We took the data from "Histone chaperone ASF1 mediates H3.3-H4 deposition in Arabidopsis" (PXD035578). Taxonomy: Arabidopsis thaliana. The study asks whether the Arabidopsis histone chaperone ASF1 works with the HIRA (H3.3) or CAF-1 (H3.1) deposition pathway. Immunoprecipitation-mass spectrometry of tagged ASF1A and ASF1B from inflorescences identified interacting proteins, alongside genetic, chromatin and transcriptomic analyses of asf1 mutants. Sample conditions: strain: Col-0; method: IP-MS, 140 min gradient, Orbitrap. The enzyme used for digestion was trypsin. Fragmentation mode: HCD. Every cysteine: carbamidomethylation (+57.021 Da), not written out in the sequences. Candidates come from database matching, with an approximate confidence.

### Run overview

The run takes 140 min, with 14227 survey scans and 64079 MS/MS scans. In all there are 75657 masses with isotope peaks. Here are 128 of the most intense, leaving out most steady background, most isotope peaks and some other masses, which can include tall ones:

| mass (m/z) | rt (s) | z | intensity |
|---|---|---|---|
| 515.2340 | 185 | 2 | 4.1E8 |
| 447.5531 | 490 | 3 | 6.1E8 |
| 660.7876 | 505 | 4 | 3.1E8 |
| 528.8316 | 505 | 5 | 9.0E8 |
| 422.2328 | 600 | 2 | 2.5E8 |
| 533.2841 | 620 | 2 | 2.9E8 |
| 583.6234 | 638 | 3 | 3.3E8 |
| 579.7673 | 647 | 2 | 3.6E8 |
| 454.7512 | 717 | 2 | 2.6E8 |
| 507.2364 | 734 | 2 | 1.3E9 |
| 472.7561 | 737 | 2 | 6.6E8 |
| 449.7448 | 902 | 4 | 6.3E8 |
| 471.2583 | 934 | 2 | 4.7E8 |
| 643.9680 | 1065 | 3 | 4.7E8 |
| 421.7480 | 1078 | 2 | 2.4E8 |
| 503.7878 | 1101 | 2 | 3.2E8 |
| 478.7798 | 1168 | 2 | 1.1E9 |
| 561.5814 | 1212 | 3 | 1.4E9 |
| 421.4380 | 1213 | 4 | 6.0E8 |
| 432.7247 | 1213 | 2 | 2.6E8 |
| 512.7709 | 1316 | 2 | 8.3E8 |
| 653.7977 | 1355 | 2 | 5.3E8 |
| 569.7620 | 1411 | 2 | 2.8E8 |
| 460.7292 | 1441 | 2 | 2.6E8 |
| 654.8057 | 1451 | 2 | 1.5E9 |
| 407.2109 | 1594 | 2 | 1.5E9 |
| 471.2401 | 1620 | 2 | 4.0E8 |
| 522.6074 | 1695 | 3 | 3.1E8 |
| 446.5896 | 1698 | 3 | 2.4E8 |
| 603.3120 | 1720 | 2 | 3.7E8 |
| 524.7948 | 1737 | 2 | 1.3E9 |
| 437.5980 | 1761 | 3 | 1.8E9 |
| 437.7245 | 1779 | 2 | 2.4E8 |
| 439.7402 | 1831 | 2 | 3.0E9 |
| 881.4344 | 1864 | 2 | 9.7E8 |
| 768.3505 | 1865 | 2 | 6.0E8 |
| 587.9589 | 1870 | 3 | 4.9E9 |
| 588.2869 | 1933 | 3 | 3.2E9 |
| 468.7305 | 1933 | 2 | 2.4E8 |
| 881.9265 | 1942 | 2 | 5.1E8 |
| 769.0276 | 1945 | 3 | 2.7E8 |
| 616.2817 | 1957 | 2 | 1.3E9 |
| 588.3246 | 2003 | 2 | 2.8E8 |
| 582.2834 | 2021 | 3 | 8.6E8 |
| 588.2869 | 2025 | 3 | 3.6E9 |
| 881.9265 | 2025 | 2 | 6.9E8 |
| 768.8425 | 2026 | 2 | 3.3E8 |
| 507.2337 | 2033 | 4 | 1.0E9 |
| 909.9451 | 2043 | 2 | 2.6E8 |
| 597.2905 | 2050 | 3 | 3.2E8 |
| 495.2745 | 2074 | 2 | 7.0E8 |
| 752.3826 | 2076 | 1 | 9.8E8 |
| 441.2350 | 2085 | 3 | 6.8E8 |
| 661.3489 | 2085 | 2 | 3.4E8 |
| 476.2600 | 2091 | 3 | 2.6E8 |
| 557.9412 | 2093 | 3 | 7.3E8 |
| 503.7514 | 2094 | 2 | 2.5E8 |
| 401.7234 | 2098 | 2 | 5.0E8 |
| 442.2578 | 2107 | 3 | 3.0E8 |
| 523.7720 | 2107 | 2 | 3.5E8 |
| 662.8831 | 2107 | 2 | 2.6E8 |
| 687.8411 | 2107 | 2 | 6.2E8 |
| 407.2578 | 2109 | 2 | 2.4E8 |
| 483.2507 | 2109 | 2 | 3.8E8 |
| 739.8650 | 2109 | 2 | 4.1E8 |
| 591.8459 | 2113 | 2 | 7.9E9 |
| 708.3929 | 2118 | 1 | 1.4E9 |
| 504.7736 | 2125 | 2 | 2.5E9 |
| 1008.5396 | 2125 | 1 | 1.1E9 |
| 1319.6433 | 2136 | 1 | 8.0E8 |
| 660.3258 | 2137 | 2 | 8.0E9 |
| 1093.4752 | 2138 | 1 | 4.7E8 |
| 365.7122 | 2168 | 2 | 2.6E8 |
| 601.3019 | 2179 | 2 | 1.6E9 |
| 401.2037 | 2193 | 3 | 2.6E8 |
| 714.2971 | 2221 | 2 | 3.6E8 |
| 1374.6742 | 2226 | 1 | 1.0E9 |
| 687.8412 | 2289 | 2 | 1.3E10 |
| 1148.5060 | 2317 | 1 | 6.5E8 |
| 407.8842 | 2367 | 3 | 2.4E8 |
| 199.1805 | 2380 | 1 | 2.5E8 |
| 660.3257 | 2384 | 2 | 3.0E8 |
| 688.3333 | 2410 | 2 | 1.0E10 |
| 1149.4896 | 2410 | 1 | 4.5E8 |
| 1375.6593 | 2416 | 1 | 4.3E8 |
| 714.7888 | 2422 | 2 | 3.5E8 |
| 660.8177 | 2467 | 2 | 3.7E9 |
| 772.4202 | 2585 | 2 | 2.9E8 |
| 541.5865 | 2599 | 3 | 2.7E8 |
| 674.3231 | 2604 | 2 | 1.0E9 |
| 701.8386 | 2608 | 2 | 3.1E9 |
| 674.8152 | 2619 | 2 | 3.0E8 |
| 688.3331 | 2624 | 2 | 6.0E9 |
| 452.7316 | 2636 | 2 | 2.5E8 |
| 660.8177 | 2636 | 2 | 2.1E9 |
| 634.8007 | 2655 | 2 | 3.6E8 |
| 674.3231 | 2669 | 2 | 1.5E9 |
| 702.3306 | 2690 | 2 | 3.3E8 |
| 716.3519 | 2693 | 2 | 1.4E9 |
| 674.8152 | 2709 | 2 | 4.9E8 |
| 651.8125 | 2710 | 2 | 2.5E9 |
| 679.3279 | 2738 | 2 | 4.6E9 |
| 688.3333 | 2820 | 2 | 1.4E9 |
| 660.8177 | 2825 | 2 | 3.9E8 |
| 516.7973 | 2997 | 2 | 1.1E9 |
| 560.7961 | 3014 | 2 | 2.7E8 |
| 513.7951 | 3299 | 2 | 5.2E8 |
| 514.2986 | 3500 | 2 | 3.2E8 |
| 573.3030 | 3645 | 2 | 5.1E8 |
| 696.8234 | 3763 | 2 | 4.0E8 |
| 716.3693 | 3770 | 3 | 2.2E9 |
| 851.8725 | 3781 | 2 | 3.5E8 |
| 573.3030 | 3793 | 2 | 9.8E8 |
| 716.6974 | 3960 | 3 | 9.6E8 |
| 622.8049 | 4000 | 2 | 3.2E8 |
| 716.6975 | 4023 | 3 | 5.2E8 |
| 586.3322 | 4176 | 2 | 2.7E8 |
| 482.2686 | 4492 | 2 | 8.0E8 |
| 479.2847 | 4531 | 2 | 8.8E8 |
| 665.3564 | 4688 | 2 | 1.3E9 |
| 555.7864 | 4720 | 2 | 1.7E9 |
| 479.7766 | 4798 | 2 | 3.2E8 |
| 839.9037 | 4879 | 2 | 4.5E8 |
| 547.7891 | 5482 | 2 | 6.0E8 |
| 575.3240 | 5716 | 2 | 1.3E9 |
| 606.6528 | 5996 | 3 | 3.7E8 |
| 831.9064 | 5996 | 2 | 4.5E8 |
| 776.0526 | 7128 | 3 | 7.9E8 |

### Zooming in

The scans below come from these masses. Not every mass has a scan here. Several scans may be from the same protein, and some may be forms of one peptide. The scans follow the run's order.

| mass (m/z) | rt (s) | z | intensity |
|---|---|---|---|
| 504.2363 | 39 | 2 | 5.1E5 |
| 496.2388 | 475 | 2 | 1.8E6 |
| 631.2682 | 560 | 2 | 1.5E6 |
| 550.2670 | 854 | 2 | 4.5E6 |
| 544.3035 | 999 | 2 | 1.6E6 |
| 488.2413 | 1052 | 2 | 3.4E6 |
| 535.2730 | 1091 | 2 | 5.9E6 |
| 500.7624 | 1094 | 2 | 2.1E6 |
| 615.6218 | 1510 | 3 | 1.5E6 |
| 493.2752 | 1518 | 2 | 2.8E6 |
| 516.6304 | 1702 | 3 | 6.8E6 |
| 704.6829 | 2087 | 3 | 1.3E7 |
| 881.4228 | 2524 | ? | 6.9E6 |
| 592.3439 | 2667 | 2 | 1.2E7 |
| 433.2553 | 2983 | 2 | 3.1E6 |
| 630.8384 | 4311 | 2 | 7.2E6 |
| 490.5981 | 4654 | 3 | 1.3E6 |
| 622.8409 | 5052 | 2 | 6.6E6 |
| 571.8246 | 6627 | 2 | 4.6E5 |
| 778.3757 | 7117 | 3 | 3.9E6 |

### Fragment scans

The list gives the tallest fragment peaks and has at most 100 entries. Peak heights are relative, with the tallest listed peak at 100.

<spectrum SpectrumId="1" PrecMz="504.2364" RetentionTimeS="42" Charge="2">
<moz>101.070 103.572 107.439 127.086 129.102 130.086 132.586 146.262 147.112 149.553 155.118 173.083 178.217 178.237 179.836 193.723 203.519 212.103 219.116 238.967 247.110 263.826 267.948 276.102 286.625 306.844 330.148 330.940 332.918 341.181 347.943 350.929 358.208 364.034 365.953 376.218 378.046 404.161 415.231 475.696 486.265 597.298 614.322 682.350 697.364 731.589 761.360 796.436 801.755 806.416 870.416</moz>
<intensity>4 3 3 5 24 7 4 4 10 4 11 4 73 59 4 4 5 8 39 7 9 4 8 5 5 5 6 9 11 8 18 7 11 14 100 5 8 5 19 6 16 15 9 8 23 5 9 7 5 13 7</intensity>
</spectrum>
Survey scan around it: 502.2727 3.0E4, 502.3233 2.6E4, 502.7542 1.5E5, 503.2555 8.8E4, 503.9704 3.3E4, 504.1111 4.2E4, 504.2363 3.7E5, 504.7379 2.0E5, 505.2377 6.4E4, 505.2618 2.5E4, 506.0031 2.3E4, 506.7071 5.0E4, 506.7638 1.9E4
Top candidate: M[Oxidation]VM[Oxidation]QAGPNK (prob. 0.99)
Fragment matches: 101.070 [imm(Q)], 129.102 [y1-H2O], 130.086 [y1-NH3], 147.112 [y1], 219.116 [a2], 247.110 [b2], 330.148 [b3-CH4SO], 341.181 [y3-NH3], 358.208 [y3], 404.161 [internal M[Oxidation]QAG], 415.231 [y4], 486.265 [y5], 597.298 [y6-NH3], 614.322 [y6], 697.364 [y7-CH4SO], 761.360 [y7]

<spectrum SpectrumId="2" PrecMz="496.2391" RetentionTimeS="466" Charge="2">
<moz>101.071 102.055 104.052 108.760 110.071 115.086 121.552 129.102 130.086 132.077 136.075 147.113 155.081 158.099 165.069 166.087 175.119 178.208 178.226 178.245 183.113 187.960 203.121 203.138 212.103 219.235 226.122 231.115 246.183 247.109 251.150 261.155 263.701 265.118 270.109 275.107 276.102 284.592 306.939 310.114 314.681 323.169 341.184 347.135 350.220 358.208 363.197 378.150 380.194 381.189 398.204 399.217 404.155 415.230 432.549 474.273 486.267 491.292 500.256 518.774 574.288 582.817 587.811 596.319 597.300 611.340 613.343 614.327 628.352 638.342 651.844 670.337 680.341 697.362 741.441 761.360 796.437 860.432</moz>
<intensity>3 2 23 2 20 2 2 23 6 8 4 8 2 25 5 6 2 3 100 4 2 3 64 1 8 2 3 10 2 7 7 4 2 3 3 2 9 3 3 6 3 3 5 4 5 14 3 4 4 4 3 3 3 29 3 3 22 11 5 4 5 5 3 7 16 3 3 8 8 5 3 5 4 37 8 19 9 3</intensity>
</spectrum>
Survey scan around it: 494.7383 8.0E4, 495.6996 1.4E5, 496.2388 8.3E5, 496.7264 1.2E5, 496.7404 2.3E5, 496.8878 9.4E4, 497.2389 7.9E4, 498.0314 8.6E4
Compared with scan 1, the neutral mass is about 15.99 Da lighter. Shared peaks include scan 1's y1, y3, y4, y5, y6 and y7. Moved by the same mass: that scan's b2 to 231.115.
Top candidate: MVM[Oxidation]QAGPNK (prob. 0.99)
Fragment matches: 101.071 [imm(Q)], 104.052 [imm(M)], 129.102 [y1-H2O], 130.086 [y1-NH3], 147.113 [y1], 203.121 [a2], 231.115 [b2], 261.155 [y2], 341.184 [y3-NH3], 347.135 [internal M[Oxidation]QA], 358.208 [y3], 378.150 [b3], 381.189 [y7++], 398.204 [y4-NH3], 415.230 [y4], 486.267 [y5], 597.300 [y6-NH3], 614.327 [y6], 697.362 [y7-CH4SO], 761.360 [y7], 860.432 [y8]

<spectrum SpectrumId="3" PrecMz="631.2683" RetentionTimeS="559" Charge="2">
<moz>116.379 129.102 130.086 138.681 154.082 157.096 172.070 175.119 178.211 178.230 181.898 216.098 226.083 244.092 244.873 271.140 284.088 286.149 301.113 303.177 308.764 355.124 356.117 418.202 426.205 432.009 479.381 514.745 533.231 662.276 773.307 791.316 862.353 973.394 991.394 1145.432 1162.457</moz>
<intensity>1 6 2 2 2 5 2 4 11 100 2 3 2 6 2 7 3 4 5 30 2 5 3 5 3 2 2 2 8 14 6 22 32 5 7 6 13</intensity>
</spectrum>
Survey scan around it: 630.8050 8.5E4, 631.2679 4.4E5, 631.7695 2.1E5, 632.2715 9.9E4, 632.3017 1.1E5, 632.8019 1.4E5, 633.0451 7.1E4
Top candidate: VGNEAEEDDQR (prob. 0.99)
Fragment matches: 129.102 [a2], 157.096 [b2], 172.070 [internal GN], 175.119 [y1], 216.098 [internal NE-CO], 226.083 [internal NE-H2O], 244.092 [internal NE], 271.140 [b3], 286.149 [y2-NH3], 301.113 [internal GNE], 303.177 [y2], 418.202 [y3], 533.231 [y4], 662.276 [y5], 773.307 [y6-H2O], 791.316 [y6], 862.353 [y7], 991.394 [y8], 1145.432 [y10-NH3], 1162.457 [y10]

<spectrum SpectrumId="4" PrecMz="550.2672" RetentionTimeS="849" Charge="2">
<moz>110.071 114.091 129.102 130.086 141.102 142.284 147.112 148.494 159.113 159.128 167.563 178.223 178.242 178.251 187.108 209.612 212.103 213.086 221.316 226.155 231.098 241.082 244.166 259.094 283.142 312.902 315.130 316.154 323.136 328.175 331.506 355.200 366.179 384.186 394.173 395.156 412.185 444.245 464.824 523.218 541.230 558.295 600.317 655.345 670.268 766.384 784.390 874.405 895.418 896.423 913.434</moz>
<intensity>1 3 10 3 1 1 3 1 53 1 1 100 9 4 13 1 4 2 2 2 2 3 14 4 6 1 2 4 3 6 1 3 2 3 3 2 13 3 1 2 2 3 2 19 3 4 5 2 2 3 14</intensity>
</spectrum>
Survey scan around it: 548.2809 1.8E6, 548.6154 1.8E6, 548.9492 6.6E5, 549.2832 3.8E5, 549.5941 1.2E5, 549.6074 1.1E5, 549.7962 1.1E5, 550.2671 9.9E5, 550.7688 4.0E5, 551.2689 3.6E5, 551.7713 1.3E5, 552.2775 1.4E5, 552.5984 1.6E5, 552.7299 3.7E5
Top candidate: SVEEPNAEPK (prob. 0.99)
Fragment matches: 129.102 [y1-H2O], 130.086 [y1-NH3], 147.112 [y1], 159.113 [a2], 187.108 [b2], 212.103 [internal PN], 226.155 [y2-H2O], 231.098 [internal EE-CO], 241.082 [internal EE-H2O], 244.166 [y2], 259.094 [internal EE], 283.142 [internal PNA], 315.130 [internal NAE], 316.154 [b3], 328.175 [y6++], 355.200 [y3-H2O], 384.186 [y7-NH3++], 412.185 [internal EPNA], 444.245 [y4], 558.295 [y5], 655.345 [y6], 766.384 [y7-H2O], 784.390 [y7], 895.418 [y8-H2O], 913.434 [y8]

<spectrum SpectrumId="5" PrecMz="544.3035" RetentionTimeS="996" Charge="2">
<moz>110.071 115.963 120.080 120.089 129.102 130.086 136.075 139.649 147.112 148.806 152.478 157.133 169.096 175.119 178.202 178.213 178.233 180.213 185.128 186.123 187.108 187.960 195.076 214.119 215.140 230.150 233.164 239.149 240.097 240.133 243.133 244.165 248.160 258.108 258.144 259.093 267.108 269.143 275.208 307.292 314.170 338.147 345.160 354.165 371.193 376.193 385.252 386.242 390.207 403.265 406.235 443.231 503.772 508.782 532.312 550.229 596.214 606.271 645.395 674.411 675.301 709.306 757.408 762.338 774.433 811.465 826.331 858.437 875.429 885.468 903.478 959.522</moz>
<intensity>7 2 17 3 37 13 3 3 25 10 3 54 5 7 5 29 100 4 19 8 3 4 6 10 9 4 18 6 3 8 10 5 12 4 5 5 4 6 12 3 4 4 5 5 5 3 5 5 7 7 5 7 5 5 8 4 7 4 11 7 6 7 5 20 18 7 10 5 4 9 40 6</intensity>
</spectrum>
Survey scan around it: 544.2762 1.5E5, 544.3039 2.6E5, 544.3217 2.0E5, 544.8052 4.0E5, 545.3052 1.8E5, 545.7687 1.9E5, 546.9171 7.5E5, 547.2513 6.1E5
Top candidate: ALEEIEQKK (prob. 0.99)
Fragment matches: 129.102 [y1-H2O], 130.086 [y1-NH3], 147.112 [y1], 157.133 [a2], 185.128 [b2], 258.144 [y4-NH3++], 275.208 [y2], 314.170 [b3], 371.193 [internal IEQ], 385.252 [y3-H2O], 386.242 [y3-NH3], 403.265 [y3], 443.231 [y7-H2O++], 508.782 [y8++], 532.312 [y4], 645.395 [y5], 757.408 [y6-NH3], 774.433 [y6], 885.468 [y7-H2O], 903.478 [y7]

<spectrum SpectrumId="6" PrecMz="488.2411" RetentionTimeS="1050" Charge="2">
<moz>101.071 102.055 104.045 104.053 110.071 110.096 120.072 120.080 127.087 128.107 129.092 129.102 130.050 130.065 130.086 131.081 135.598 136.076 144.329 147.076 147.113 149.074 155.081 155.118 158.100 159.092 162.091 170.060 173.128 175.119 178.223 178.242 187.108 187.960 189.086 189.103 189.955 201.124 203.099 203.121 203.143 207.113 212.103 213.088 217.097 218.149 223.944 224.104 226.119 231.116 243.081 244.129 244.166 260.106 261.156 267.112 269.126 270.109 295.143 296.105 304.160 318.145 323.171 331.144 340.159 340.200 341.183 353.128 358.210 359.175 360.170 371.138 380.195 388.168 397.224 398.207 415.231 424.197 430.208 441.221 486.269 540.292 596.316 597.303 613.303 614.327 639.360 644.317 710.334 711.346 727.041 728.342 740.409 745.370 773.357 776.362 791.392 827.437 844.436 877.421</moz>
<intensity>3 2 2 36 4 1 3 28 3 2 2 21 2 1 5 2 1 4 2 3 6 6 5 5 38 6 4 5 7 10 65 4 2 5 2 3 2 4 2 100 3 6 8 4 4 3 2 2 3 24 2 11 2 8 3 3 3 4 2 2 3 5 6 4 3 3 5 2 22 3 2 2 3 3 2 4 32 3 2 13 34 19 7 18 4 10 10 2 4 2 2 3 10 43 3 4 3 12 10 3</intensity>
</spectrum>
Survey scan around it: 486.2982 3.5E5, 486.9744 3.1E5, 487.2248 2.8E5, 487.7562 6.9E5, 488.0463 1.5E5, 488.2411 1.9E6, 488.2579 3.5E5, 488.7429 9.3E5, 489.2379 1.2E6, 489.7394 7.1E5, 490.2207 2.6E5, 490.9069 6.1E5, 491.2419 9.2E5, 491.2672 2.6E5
Against scan 2, this peptide measures about 16.00 Da lighter. Recurring here: scan 2's b2, y1, y2, y3, y4, y5 and y6. Shifted by that mass: that scan's y7 to 745.370, y8 to 844.436.
Top candidate: MVMQAGPNK (prob. 0.99)
Fragment matches: 101.071 [imm(Q)], 104.053 [imm(M)], 127.087 [internal GP-CO], 129.102 [y1-H2O], 130.086 [y1-NH3], 147.113 [y1], 155.081 [internal GP], 203.121 [a2], 212.103 [internal PN], 226.119 [internal AGP], 231.116 [b2], 244.129 [y2-NH3], 260.106 [internal MQ], 261.156 [y2], 269.126 [internal GPN], 331.144 [internal MQA], 340.200 [y3-H2O], 341.183 [y3-NH3], 358.210 [y3], 359.175 [internal VMQ], 388.168 [internal MQAG], 397.224 [y4-H2O], 398.207 [y4-NH3], 415.231 [y4], 486.269 [y5], 597.303 [y6-NH3], 614.327 [y6], 728.342 [y7-NH3], 745.370 [y7], 844.436 [y8]

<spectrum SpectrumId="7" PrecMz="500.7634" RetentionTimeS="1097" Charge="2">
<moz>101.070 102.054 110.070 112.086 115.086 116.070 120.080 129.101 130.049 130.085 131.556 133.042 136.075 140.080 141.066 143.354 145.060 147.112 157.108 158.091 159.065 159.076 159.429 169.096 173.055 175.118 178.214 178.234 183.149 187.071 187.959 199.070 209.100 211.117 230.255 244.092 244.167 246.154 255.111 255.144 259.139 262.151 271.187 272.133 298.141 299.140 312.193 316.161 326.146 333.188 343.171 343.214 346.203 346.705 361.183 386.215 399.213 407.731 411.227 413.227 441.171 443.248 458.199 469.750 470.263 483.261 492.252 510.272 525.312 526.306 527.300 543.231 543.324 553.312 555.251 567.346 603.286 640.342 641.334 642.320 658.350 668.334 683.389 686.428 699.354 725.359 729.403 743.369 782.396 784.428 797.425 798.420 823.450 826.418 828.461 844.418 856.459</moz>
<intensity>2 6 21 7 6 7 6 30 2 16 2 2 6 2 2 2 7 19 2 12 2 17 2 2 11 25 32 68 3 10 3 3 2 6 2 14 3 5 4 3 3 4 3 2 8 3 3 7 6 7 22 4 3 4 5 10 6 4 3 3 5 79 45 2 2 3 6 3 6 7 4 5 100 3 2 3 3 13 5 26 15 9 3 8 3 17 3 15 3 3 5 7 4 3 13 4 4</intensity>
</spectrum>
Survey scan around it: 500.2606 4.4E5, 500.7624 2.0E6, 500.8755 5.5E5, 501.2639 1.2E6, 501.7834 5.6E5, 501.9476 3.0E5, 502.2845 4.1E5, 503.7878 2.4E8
Top candidate: DARDPLGTR (prob. 0.99)
Fragment matches: 112.086 [imm(R-NH3)], 157.108 [y1-H2O], 158.091 [y1-NH3], 159.076 [a2], 175.118 [y1], 187.071 [b2], 259.139 [y2-NH3], 272.133 [internal RD], 316.161 [y3-NH3], 326.146 [b3-NH3], 333.188 [y3], 343.171 [b3], 399.213 [y7-NH3++], 407.731 [y7++], 441.171 [b4-NH3], 443.248 [y8++], 458.199 [b4], 492.252 [precursor-NH3++], 525.312 [y5-H2O], 543.324 [y5], 555.251 [b5], 640.342 [y6-H2O], 658.350 [y6], 668.334 [b6], 725.359 [b7], 797.425 [y7-NH3]

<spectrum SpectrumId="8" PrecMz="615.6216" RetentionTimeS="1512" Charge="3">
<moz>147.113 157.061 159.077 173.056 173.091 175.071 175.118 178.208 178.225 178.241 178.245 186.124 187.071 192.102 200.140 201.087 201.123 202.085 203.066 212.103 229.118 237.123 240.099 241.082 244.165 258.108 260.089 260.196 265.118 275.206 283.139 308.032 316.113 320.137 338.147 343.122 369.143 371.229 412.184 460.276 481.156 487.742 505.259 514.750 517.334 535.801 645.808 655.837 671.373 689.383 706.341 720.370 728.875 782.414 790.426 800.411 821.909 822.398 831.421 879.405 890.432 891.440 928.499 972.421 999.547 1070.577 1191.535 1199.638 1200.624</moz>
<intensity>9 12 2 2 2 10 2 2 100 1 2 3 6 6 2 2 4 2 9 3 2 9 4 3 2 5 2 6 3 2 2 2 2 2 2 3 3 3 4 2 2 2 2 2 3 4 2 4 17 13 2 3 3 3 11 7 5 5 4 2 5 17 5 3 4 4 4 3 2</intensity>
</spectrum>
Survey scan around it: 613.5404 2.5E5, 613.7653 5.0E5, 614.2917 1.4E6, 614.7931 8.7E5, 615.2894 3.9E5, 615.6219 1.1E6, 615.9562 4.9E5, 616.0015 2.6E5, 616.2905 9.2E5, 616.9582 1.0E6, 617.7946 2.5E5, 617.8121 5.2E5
Top candidate: SDGEEQEAAKEPNAELK (prob. 0.99)
Fragment matches: 147.113 [y1], 175.071 [a2], 203.066 [b2], 260.089 [b3], 260.196 [y2], 283.139 [internal PNA], 316.113 [internal GEE], 371.229 [y3-H2O], 412.184 [internal EPNA], 460.276 [y4], 535.801 [y10++], 655.837 [y12-NH3++], 671.373 [y6], 728.875 [y13++], 782.414 [y7-H2O], 800.411 [y7], 821.909 [y15++], 879.405 [y16++], 928.499 [y8], 999.547 [y9], 1070.577 [y10], 1199.638 [y11]

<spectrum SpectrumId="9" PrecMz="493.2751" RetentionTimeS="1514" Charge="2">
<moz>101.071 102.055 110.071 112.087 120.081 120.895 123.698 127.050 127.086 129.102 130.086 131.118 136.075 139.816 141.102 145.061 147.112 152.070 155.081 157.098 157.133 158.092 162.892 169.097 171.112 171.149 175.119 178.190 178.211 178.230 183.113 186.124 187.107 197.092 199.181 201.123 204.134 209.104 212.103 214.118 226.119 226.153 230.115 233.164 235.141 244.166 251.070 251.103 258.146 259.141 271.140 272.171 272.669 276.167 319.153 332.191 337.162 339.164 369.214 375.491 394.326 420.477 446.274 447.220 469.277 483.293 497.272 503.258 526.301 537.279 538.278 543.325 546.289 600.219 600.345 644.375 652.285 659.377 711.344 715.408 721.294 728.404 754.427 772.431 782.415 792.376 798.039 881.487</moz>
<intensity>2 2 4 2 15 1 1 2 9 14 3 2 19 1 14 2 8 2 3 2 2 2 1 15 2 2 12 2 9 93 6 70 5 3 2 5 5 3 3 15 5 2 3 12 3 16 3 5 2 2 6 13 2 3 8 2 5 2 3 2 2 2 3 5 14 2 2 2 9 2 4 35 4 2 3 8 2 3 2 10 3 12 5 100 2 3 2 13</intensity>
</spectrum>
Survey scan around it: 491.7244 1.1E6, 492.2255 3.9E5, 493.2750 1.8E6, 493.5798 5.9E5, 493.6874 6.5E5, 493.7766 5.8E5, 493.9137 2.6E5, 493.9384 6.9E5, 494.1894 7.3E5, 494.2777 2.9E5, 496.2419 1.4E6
Top candidate: NVGATPGLTR (prob. 0.99)
Fragment matches: 112.087 [imm(R-NH3)], 127.086 [internal PG-CO], 129.102 [internal VG-CO], 155.081 [internal PG], 157.098 [internal VG], 158.092 [y1-NH3], 171.112 [internal GL], 175.119 [y1], 186.124 [a2], 197.092 [b2-NH3], 212.103 [internal GAT-H2O], 214.118 [b2], 230.115 [internal GAT], 259.141 [y2-NH3], 271.140 [b3], 276.167 [y2], 369.214 [internal TPGL], 446.274 [y4], 526.301 [y5-NH3], 543.325 [y5], 644.375 [y6], 715.408 [y7], 754.427 [y8-H2O], 772.431 [y8]

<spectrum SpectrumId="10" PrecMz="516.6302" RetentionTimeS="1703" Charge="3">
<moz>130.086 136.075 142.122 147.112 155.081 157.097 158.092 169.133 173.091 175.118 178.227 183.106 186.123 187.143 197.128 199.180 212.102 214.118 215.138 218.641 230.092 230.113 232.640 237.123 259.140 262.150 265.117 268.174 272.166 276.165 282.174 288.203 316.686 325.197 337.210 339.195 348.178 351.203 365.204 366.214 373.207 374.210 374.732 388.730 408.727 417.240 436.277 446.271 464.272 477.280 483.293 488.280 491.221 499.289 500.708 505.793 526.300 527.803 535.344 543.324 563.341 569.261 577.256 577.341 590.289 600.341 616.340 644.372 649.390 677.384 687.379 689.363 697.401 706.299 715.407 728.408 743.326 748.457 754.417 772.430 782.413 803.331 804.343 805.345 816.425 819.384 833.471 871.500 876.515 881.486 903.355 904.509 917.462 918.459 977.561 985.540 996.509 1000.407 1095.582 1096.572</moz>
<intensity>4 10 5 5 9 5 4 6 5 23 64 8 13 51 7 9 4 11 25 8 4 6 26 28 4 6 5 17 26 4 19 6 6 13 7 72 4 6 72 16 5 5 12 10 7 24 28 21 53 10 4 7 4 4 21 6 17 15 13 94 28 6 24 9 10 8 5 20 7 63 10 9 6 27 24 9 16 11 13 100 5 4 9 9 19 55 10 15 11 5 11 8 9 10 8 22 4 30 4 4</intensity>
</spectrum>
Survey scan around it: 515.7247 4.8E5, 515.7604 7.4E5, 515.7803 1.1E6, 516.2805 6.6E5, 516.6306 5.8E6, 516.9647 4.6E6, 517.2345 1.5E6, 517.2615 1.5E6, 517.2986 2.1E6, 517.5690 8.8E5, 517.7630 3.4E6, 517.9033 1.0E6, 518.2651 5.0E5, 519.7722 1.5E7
Relative to scan 9, the neutral mass is about 562.33 Da heavier. The peaks in common include that scan's y1, y2, y4, y5, y6, y7 and y8. Moved by the same mass: that scan's b3 to 833.471 (b8 here).
Top candidate: RAHVVNVGATPGLTR (prob. 0.99)
Fragment matches: 155.081 [internal PG], 157.097 [internal VG], 158.092 [y1-NH3], 173.091 [internal AT], 175.118 [y1], 183.106 [b3++], 186.123 [y3-H2O++], 187.143 [internal LT-CO], 197.128 [internal LT-H2O], 212.102 [internal GAT-H2O], 214.118 [internal VN], 215.138 [internal LT], 230.113 [internal GAT], 232.640 [b4++], 259.140 [y2-NH3], 272.166 [y5++], 276.165 [y2], 282.174 [b5++], 337.210 [a3], 339.195 [b6++], 348.178 [b3-NH3], 365.204 [b3], 388.730 [b7++], 408.727 [b8-NH3++], 417.240 [b8++], 436.277 [a4], 446.271 [y4], 464.272 [b4], 526.300 [y5-NH3], 535.344 [a5], 543.324 [y5], 563.341 [b5], 644.372 [y6], 649.390 [a6], 677.384 [b6], 687.379 [b14++], 697.401 [y7-H2O], 715.407 [y7], 754.417 [y8-H2O], 772.430 [y8], 833.471 [b8], 871.500 [y9], 876.515 [a9], 904.509 [b9], 985.540 [y10]

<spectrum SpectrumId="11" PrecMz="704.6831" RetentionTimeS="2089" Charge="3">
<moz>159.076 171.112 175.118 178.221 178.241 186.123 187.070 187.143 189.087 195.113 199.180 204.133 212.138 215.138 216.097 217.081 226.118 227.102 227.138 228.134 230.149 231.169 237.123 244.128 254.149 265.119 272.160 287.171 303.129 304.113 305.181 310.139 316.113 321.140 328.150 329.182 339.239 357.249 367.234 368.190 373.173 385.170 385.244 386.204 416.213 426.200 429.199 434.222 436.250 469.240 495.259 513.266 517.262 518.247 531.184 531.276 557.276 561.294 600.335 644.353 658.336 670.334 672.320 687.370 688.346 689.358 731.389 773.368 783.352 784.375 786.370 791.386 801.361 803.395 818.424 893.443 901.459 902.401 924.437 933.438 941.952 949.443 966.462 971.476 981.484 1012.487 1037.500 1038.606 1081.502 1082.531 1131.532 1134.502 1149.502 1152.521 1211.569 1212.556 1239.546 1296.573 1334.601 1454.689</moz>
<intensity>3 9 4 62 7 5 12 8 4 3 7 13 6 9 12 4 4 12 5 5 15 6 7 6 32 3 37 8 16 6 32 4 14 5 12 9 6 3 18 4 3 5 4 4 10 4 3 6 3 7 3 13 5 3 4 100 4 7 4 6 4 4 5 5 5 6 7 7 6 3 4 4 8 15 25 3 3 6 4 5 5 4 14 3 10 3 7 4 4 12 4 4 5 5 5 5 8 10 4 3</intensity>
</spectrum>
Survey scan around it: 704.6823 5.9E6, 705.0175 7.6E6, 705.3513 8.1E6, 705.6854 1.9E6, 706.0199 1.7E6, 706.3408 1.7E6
Top candidate: TKGEEIDKETYSSIPETGK (prob. 0.99)
Fragment matches: 186.123 [y2-H2O], 204.133 [y2], 212.138 [b2-H2O], 230.149 [b2], 287.171 [b3], 305.181 [y3], 310.139 [internal PET-H2O], 316.113 [internal GEE], 328.150 [internal PET], 373.173 [internal DKE], 385.170 [internal PETG], 416.213 [b4], 429.199 [internal GEEI], 434.222 [y4], 513.266 [y5-H2O], 531.276 [y5], 557.276 [b10-H2O++], 644.353 [y6], 658.336 [b6], 670.334 [y12++], 731.389 [y7], 773.368 [b7], 791.386 [b14++], 818.424 [y8], 901.459 [b8], 933.438 [y17-NH3++], 941.952 [y17++], 981.484 [y9], 1012.487 [b9-H2O], 1082.531 [y10], 1131.532 [b10], 1211.569 [y11], 1454.689 [y13]

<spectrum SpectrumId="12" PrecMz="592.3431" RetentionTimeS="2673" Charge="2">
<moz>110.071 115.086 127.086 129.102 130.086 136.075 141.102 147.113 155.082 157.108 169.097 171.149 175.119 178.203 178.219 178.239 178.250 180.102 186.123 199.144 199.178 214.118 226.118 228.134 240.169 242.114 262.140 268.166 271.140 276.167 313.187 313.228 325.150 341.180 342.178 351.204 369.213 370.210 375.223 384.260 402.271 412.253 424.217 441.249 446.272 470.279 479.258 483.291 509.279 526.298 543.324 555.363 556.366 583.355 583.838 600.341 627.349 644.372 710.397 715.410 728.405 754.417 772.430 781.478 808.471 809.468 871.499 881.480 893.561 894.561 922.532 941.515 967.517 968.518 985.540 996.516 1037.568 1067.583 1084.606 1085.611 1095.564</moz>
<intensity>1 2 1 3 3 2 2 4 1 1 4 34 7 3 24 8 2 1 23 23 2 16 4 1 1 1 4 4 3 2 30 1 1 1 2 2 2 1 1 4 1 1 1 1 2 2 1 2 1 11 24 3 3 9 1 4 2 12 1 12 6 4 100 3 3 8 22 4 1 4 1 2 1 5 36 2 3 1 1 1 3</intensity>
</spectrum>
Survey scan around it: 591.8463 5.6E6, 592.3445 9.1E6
Compared with scan 9, the neutral mass is about 198.14 Da heavier. Shared peaks include that scan's y1, y2, y4, y5, y6, y7 and y8. Moved by the same mass: that scan's b2 to 412.253 (b4 here).
Top candidate: VVNVGATPGLTR (prob. 0.99)
Fragment matches: 127.086 [internal PG-CO], 155.082 [internal PG], 157.108 [y1-H2O], 171.149 [a2], 175.119 [y1], 186.123 [internal VN-CO], 199.144 [b2], 214.118 [internal VN], 228.134 [internal VGA], 268.166 [internal PGL], 271.140 [internal NVG], 276.167 [y2], 313.187 [b3], 342.178 [internal NVGA], 369.213 [internal TPGL], 370.210 [internal VNVG], 384.260 [a4], 412.253 [b4], 446.272 [y4], 526.298 [y5-NH3], 543.324 [y5], 627.349 [y6-NH3], 644.372 [y6], 715.410 [y7], 754.417 [y8-H2O], 772.430 [y8], 871.499 [y9], 968.518 [y10-NH3], 985.540 [y10], 1067.583 [y11-NH3], 1084.606 [y11], 1085.611 [y11 isotope]

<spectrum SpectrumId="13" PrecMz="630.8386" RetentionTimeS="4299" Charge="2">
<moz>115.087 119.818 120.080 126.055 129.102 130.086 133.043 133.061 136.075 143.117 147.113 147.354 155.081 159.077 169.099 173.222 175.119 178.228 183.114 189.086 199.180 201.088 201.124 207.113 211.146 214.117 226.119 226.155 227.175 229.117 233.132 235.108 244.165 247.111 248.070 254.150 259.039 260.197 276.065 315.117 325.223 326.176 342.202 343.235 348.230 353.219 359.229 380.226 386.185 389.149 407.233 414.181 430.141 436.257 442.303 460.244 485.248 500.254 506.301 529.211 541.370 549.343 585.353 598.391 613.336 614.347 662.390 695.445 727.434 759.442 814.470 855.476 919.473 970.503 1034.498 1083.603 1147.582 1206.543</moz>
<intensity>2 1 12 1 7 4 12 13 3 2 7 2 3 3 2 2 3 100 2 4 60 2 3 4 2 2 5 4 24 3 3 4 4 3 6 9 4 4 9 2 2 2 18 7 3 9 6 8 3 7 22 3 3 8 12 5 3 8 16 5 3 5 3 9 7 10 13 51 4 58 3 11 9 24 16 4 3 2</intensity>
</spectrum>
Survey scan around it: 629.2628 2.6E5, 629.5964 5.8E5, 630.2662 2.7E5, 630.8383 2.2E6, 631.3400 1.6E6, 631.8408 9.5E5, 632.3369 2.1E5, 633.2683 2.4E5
Top candidate: LLDCPGVVM[Oxidation]LK (prob. 0.99)
Fragment matches: 129.102 [y1-H2O], 130.086 [y1-NH3], 133.043 [imm(C(cam))], 147.113 [y1], 199.180 [a2], 227.175 [b2], 254.150 [internal PGV], 260.197 [y2], 342.202 [b3], 343.235 [y3-CH4SO], 353.219 [internal PGVV], 380.226 [y7++], 389.149 [internal LDC], 407.233 [y3], 414.181 [internal CPGV], 430.141 [internal DCPG], 442.303 [y4-CH4SO], 460.244 [y8++], 500.254 [internal PGVVM[Oxidation]], 506.301 [y4], 541.370 [y5-CH4SO], 598.391 [y6-CH4SO], 613.336 [internal PGVVM[Oxidation]L], 662.390 [y6], 695.445 [y7-CH4SO], 759.442 [y7], 855.476 [y8-CH4SO], 919.473 [y8], 970.503 [y9-CH4SO], 1034.498 [y9], 1147.582 [y10]

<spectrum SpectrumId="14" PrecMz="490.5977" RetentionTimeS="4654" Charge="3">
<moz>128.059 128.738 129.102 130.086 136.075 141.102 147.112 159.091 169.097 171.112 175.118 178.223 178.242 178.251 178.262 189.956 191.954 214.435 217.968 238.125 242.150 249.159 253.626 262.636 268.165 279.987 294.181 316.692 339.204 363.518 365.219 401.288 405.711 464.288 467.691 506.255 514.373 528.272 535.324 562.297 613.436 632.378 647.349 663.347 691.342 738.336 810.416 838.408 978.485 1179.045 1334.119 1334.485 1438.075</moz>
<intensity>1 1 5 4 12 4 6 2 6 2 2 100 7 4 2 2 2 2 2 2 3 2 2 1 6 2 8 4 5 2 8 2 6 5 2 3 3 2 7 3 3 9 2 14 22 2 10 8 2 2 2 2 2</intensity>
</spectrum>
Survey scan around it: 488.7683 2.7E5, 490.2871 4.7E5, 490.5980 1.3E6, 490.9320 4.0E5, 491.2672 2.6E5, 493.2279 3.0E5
Top candidate: YLREEFPAVAFK (prob. 0.99)
Fragment matches: 129.102 [y1-H2O], 130.086 [y1-NH3], 136.075 [imm(Y)], 147.112 [y1], 242.150 [internal AVA], 249.159 [a2], 268.165 [y5++], 294.181 [y2], 316.692 [y6++], 339.204 [internal PAVA], 365.219 [y3], 464.288 [y4], 535.324 [y5], 562.297 [b4], 632.378 [y6], 663.347 [a5], 691.342 [b5], 810.416 [a6], 838.408 [b6]

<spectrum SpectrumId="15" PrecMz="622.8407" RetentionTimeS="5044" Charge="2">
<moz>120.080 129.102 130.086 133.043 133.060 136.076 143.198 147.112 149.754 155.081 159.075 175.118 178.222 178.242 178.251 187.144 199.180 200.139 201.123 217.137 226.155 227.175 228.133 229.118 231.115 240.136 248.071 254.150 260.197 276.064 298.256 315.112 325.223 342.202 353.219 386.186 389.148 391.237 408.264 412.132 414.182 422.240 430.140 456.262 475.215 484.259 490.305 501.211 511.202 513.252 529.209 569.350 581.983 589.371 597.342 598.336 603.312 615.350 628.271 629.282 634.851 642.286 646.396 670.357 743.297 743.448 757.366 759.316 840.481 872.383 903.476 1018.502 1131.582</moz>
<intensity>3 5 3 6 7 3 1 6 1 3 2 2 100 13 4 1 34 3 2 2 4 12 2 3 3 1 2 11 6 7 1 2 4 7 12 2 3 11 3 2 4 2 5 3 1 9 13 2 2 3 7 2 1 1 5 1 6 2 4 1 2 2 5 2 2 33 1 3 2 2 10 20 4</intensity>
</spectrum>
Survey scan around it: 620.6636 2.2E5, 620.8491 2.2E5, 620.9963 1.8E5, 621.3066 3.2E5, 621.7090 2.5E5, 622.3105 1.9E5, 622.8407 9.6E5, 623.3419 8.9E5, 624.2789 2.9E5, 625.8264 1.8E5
Relative to scan 13, the neutral mass is about 16.00 Da lighter. The peaks in common include that scan's b2, b3, y1 and y2. Moved by the same mass: scan 13's y3 to 391.237, y4 to 490.305, y6 to 646.396, y7 to 743.448, y8 to 903.476.
Top candidate: LLDCPGVVMLK (prob. 0.99)
Fragment matches: 129.102 [y1-H2O], 130.086 [y1-NH3], 133.043 [imm(C(cam))], 147.112 [y1], 199.180 [a2], 227.175 [b2], 254.150 [internal PGV], 260.197 [y2], 315.112 [internal CPG], 342.202 [b3], 353.219 [internal PGVV], 389.148 [internal LDC], 391.237 [y3], 414.182 [internal CPGV], 430.140 [internal DCPG], 484.259 [internal PGVVM], 490.305 [y4], 589.371 [y5], 597.342 [internal PGVVML], 646.396 [y6], 743.448 [y7], 903.476 [y8], 1018.502 [y9], 1131.582 [y10]

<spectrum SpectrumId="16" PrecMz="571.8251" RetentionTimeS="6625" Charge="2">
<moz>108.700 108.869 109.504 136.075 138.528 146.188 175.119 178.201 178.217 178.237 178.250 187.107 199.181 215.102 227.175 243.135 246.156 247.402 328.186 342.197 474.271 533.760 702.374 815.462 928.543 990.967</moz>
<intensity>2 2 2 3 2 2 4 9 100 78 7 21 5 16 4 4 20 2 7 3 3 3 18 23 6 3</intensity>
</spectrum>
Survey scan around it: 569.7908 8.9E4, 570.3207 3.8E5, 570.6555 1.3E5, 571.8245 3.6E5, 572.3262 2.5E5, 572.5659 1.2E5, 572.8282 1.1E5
Top candidate: DVILEVLDAR (prob. 0.99)
Fragment matches: 175.119 [y1], 187.107 [a2], 215.102 [b2], 246.156 [y2], 328.186 [b3], 474.271 [y4], 702.374 [y6], 815.462 [y7], 928.543 [y8]

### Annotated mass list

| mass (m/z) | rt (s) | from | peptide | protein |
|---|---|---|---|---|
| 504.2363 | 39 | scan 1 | M[Oxidation]VM[Oxidation]QAGPNK | NSN1 |
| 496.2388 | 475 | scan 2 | MVM[Oxidation]QAGPNK | NSN1 |
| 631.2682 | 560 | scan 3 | VGNEAEEDDQR | PDS5E |
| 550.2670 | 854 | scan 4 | SVEEPNAEPK | PDS5E |
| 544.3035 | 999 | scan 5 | ALEEIEQKK | NSN1 |
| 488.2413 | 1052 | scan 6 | MVMQAGPNK | NSN1 |
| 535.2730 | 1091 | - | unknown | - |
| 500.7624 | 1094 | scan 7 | DARDPLGTR | NSN1 |
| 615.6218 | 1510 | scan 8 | SDGEEQEAAKEPNAELK | PDS5E |
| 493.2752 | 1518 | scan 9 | NVGATPGLTR | NSN1 |
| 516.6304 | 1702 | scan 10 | RAHVVNVGATPGLTR | NSN1 |
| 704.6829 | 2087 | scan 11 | TKGEEIDKETYSSIPETGK | PDS5E |
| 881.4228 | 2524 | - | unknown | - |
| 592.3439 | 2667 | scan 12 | VVNVGATPGLTR | NSN1 |
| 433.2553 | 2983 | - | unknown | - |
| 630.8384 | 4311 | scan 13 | LLDCPGVVM[Oxidation]LK | NSN1 |
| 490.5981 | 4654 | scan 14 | YLREEFPAVAFK | NSN1 |
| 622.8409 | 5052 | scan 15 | LLDCPGVVMLK | NSN1 |
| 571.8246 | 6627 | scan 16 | DVILEVLDAR | NSN1 |
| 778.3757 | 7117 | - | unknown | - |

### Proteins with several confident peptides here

- Scans 1, 2, 5, 6, 7, 9, 10, 12, 13, 14, 15 and 16: 9 peptides of Guanine nucleotide-binding protein-like NSN1 (NSN1, Q9M8Z5). These scans cover residues 74-82, 138-153, 160-168, 191-202, 275-289 and 302-312 of its 582 residues.
- Scans 3, 4, 8 and 11: 4 peptides of Sister chromatid cohesion protein PDS5 homolog E (PDS5E, Q9S9P0). These scans cover residues 836-852, 902-911 and 938-967 of its 990 residues.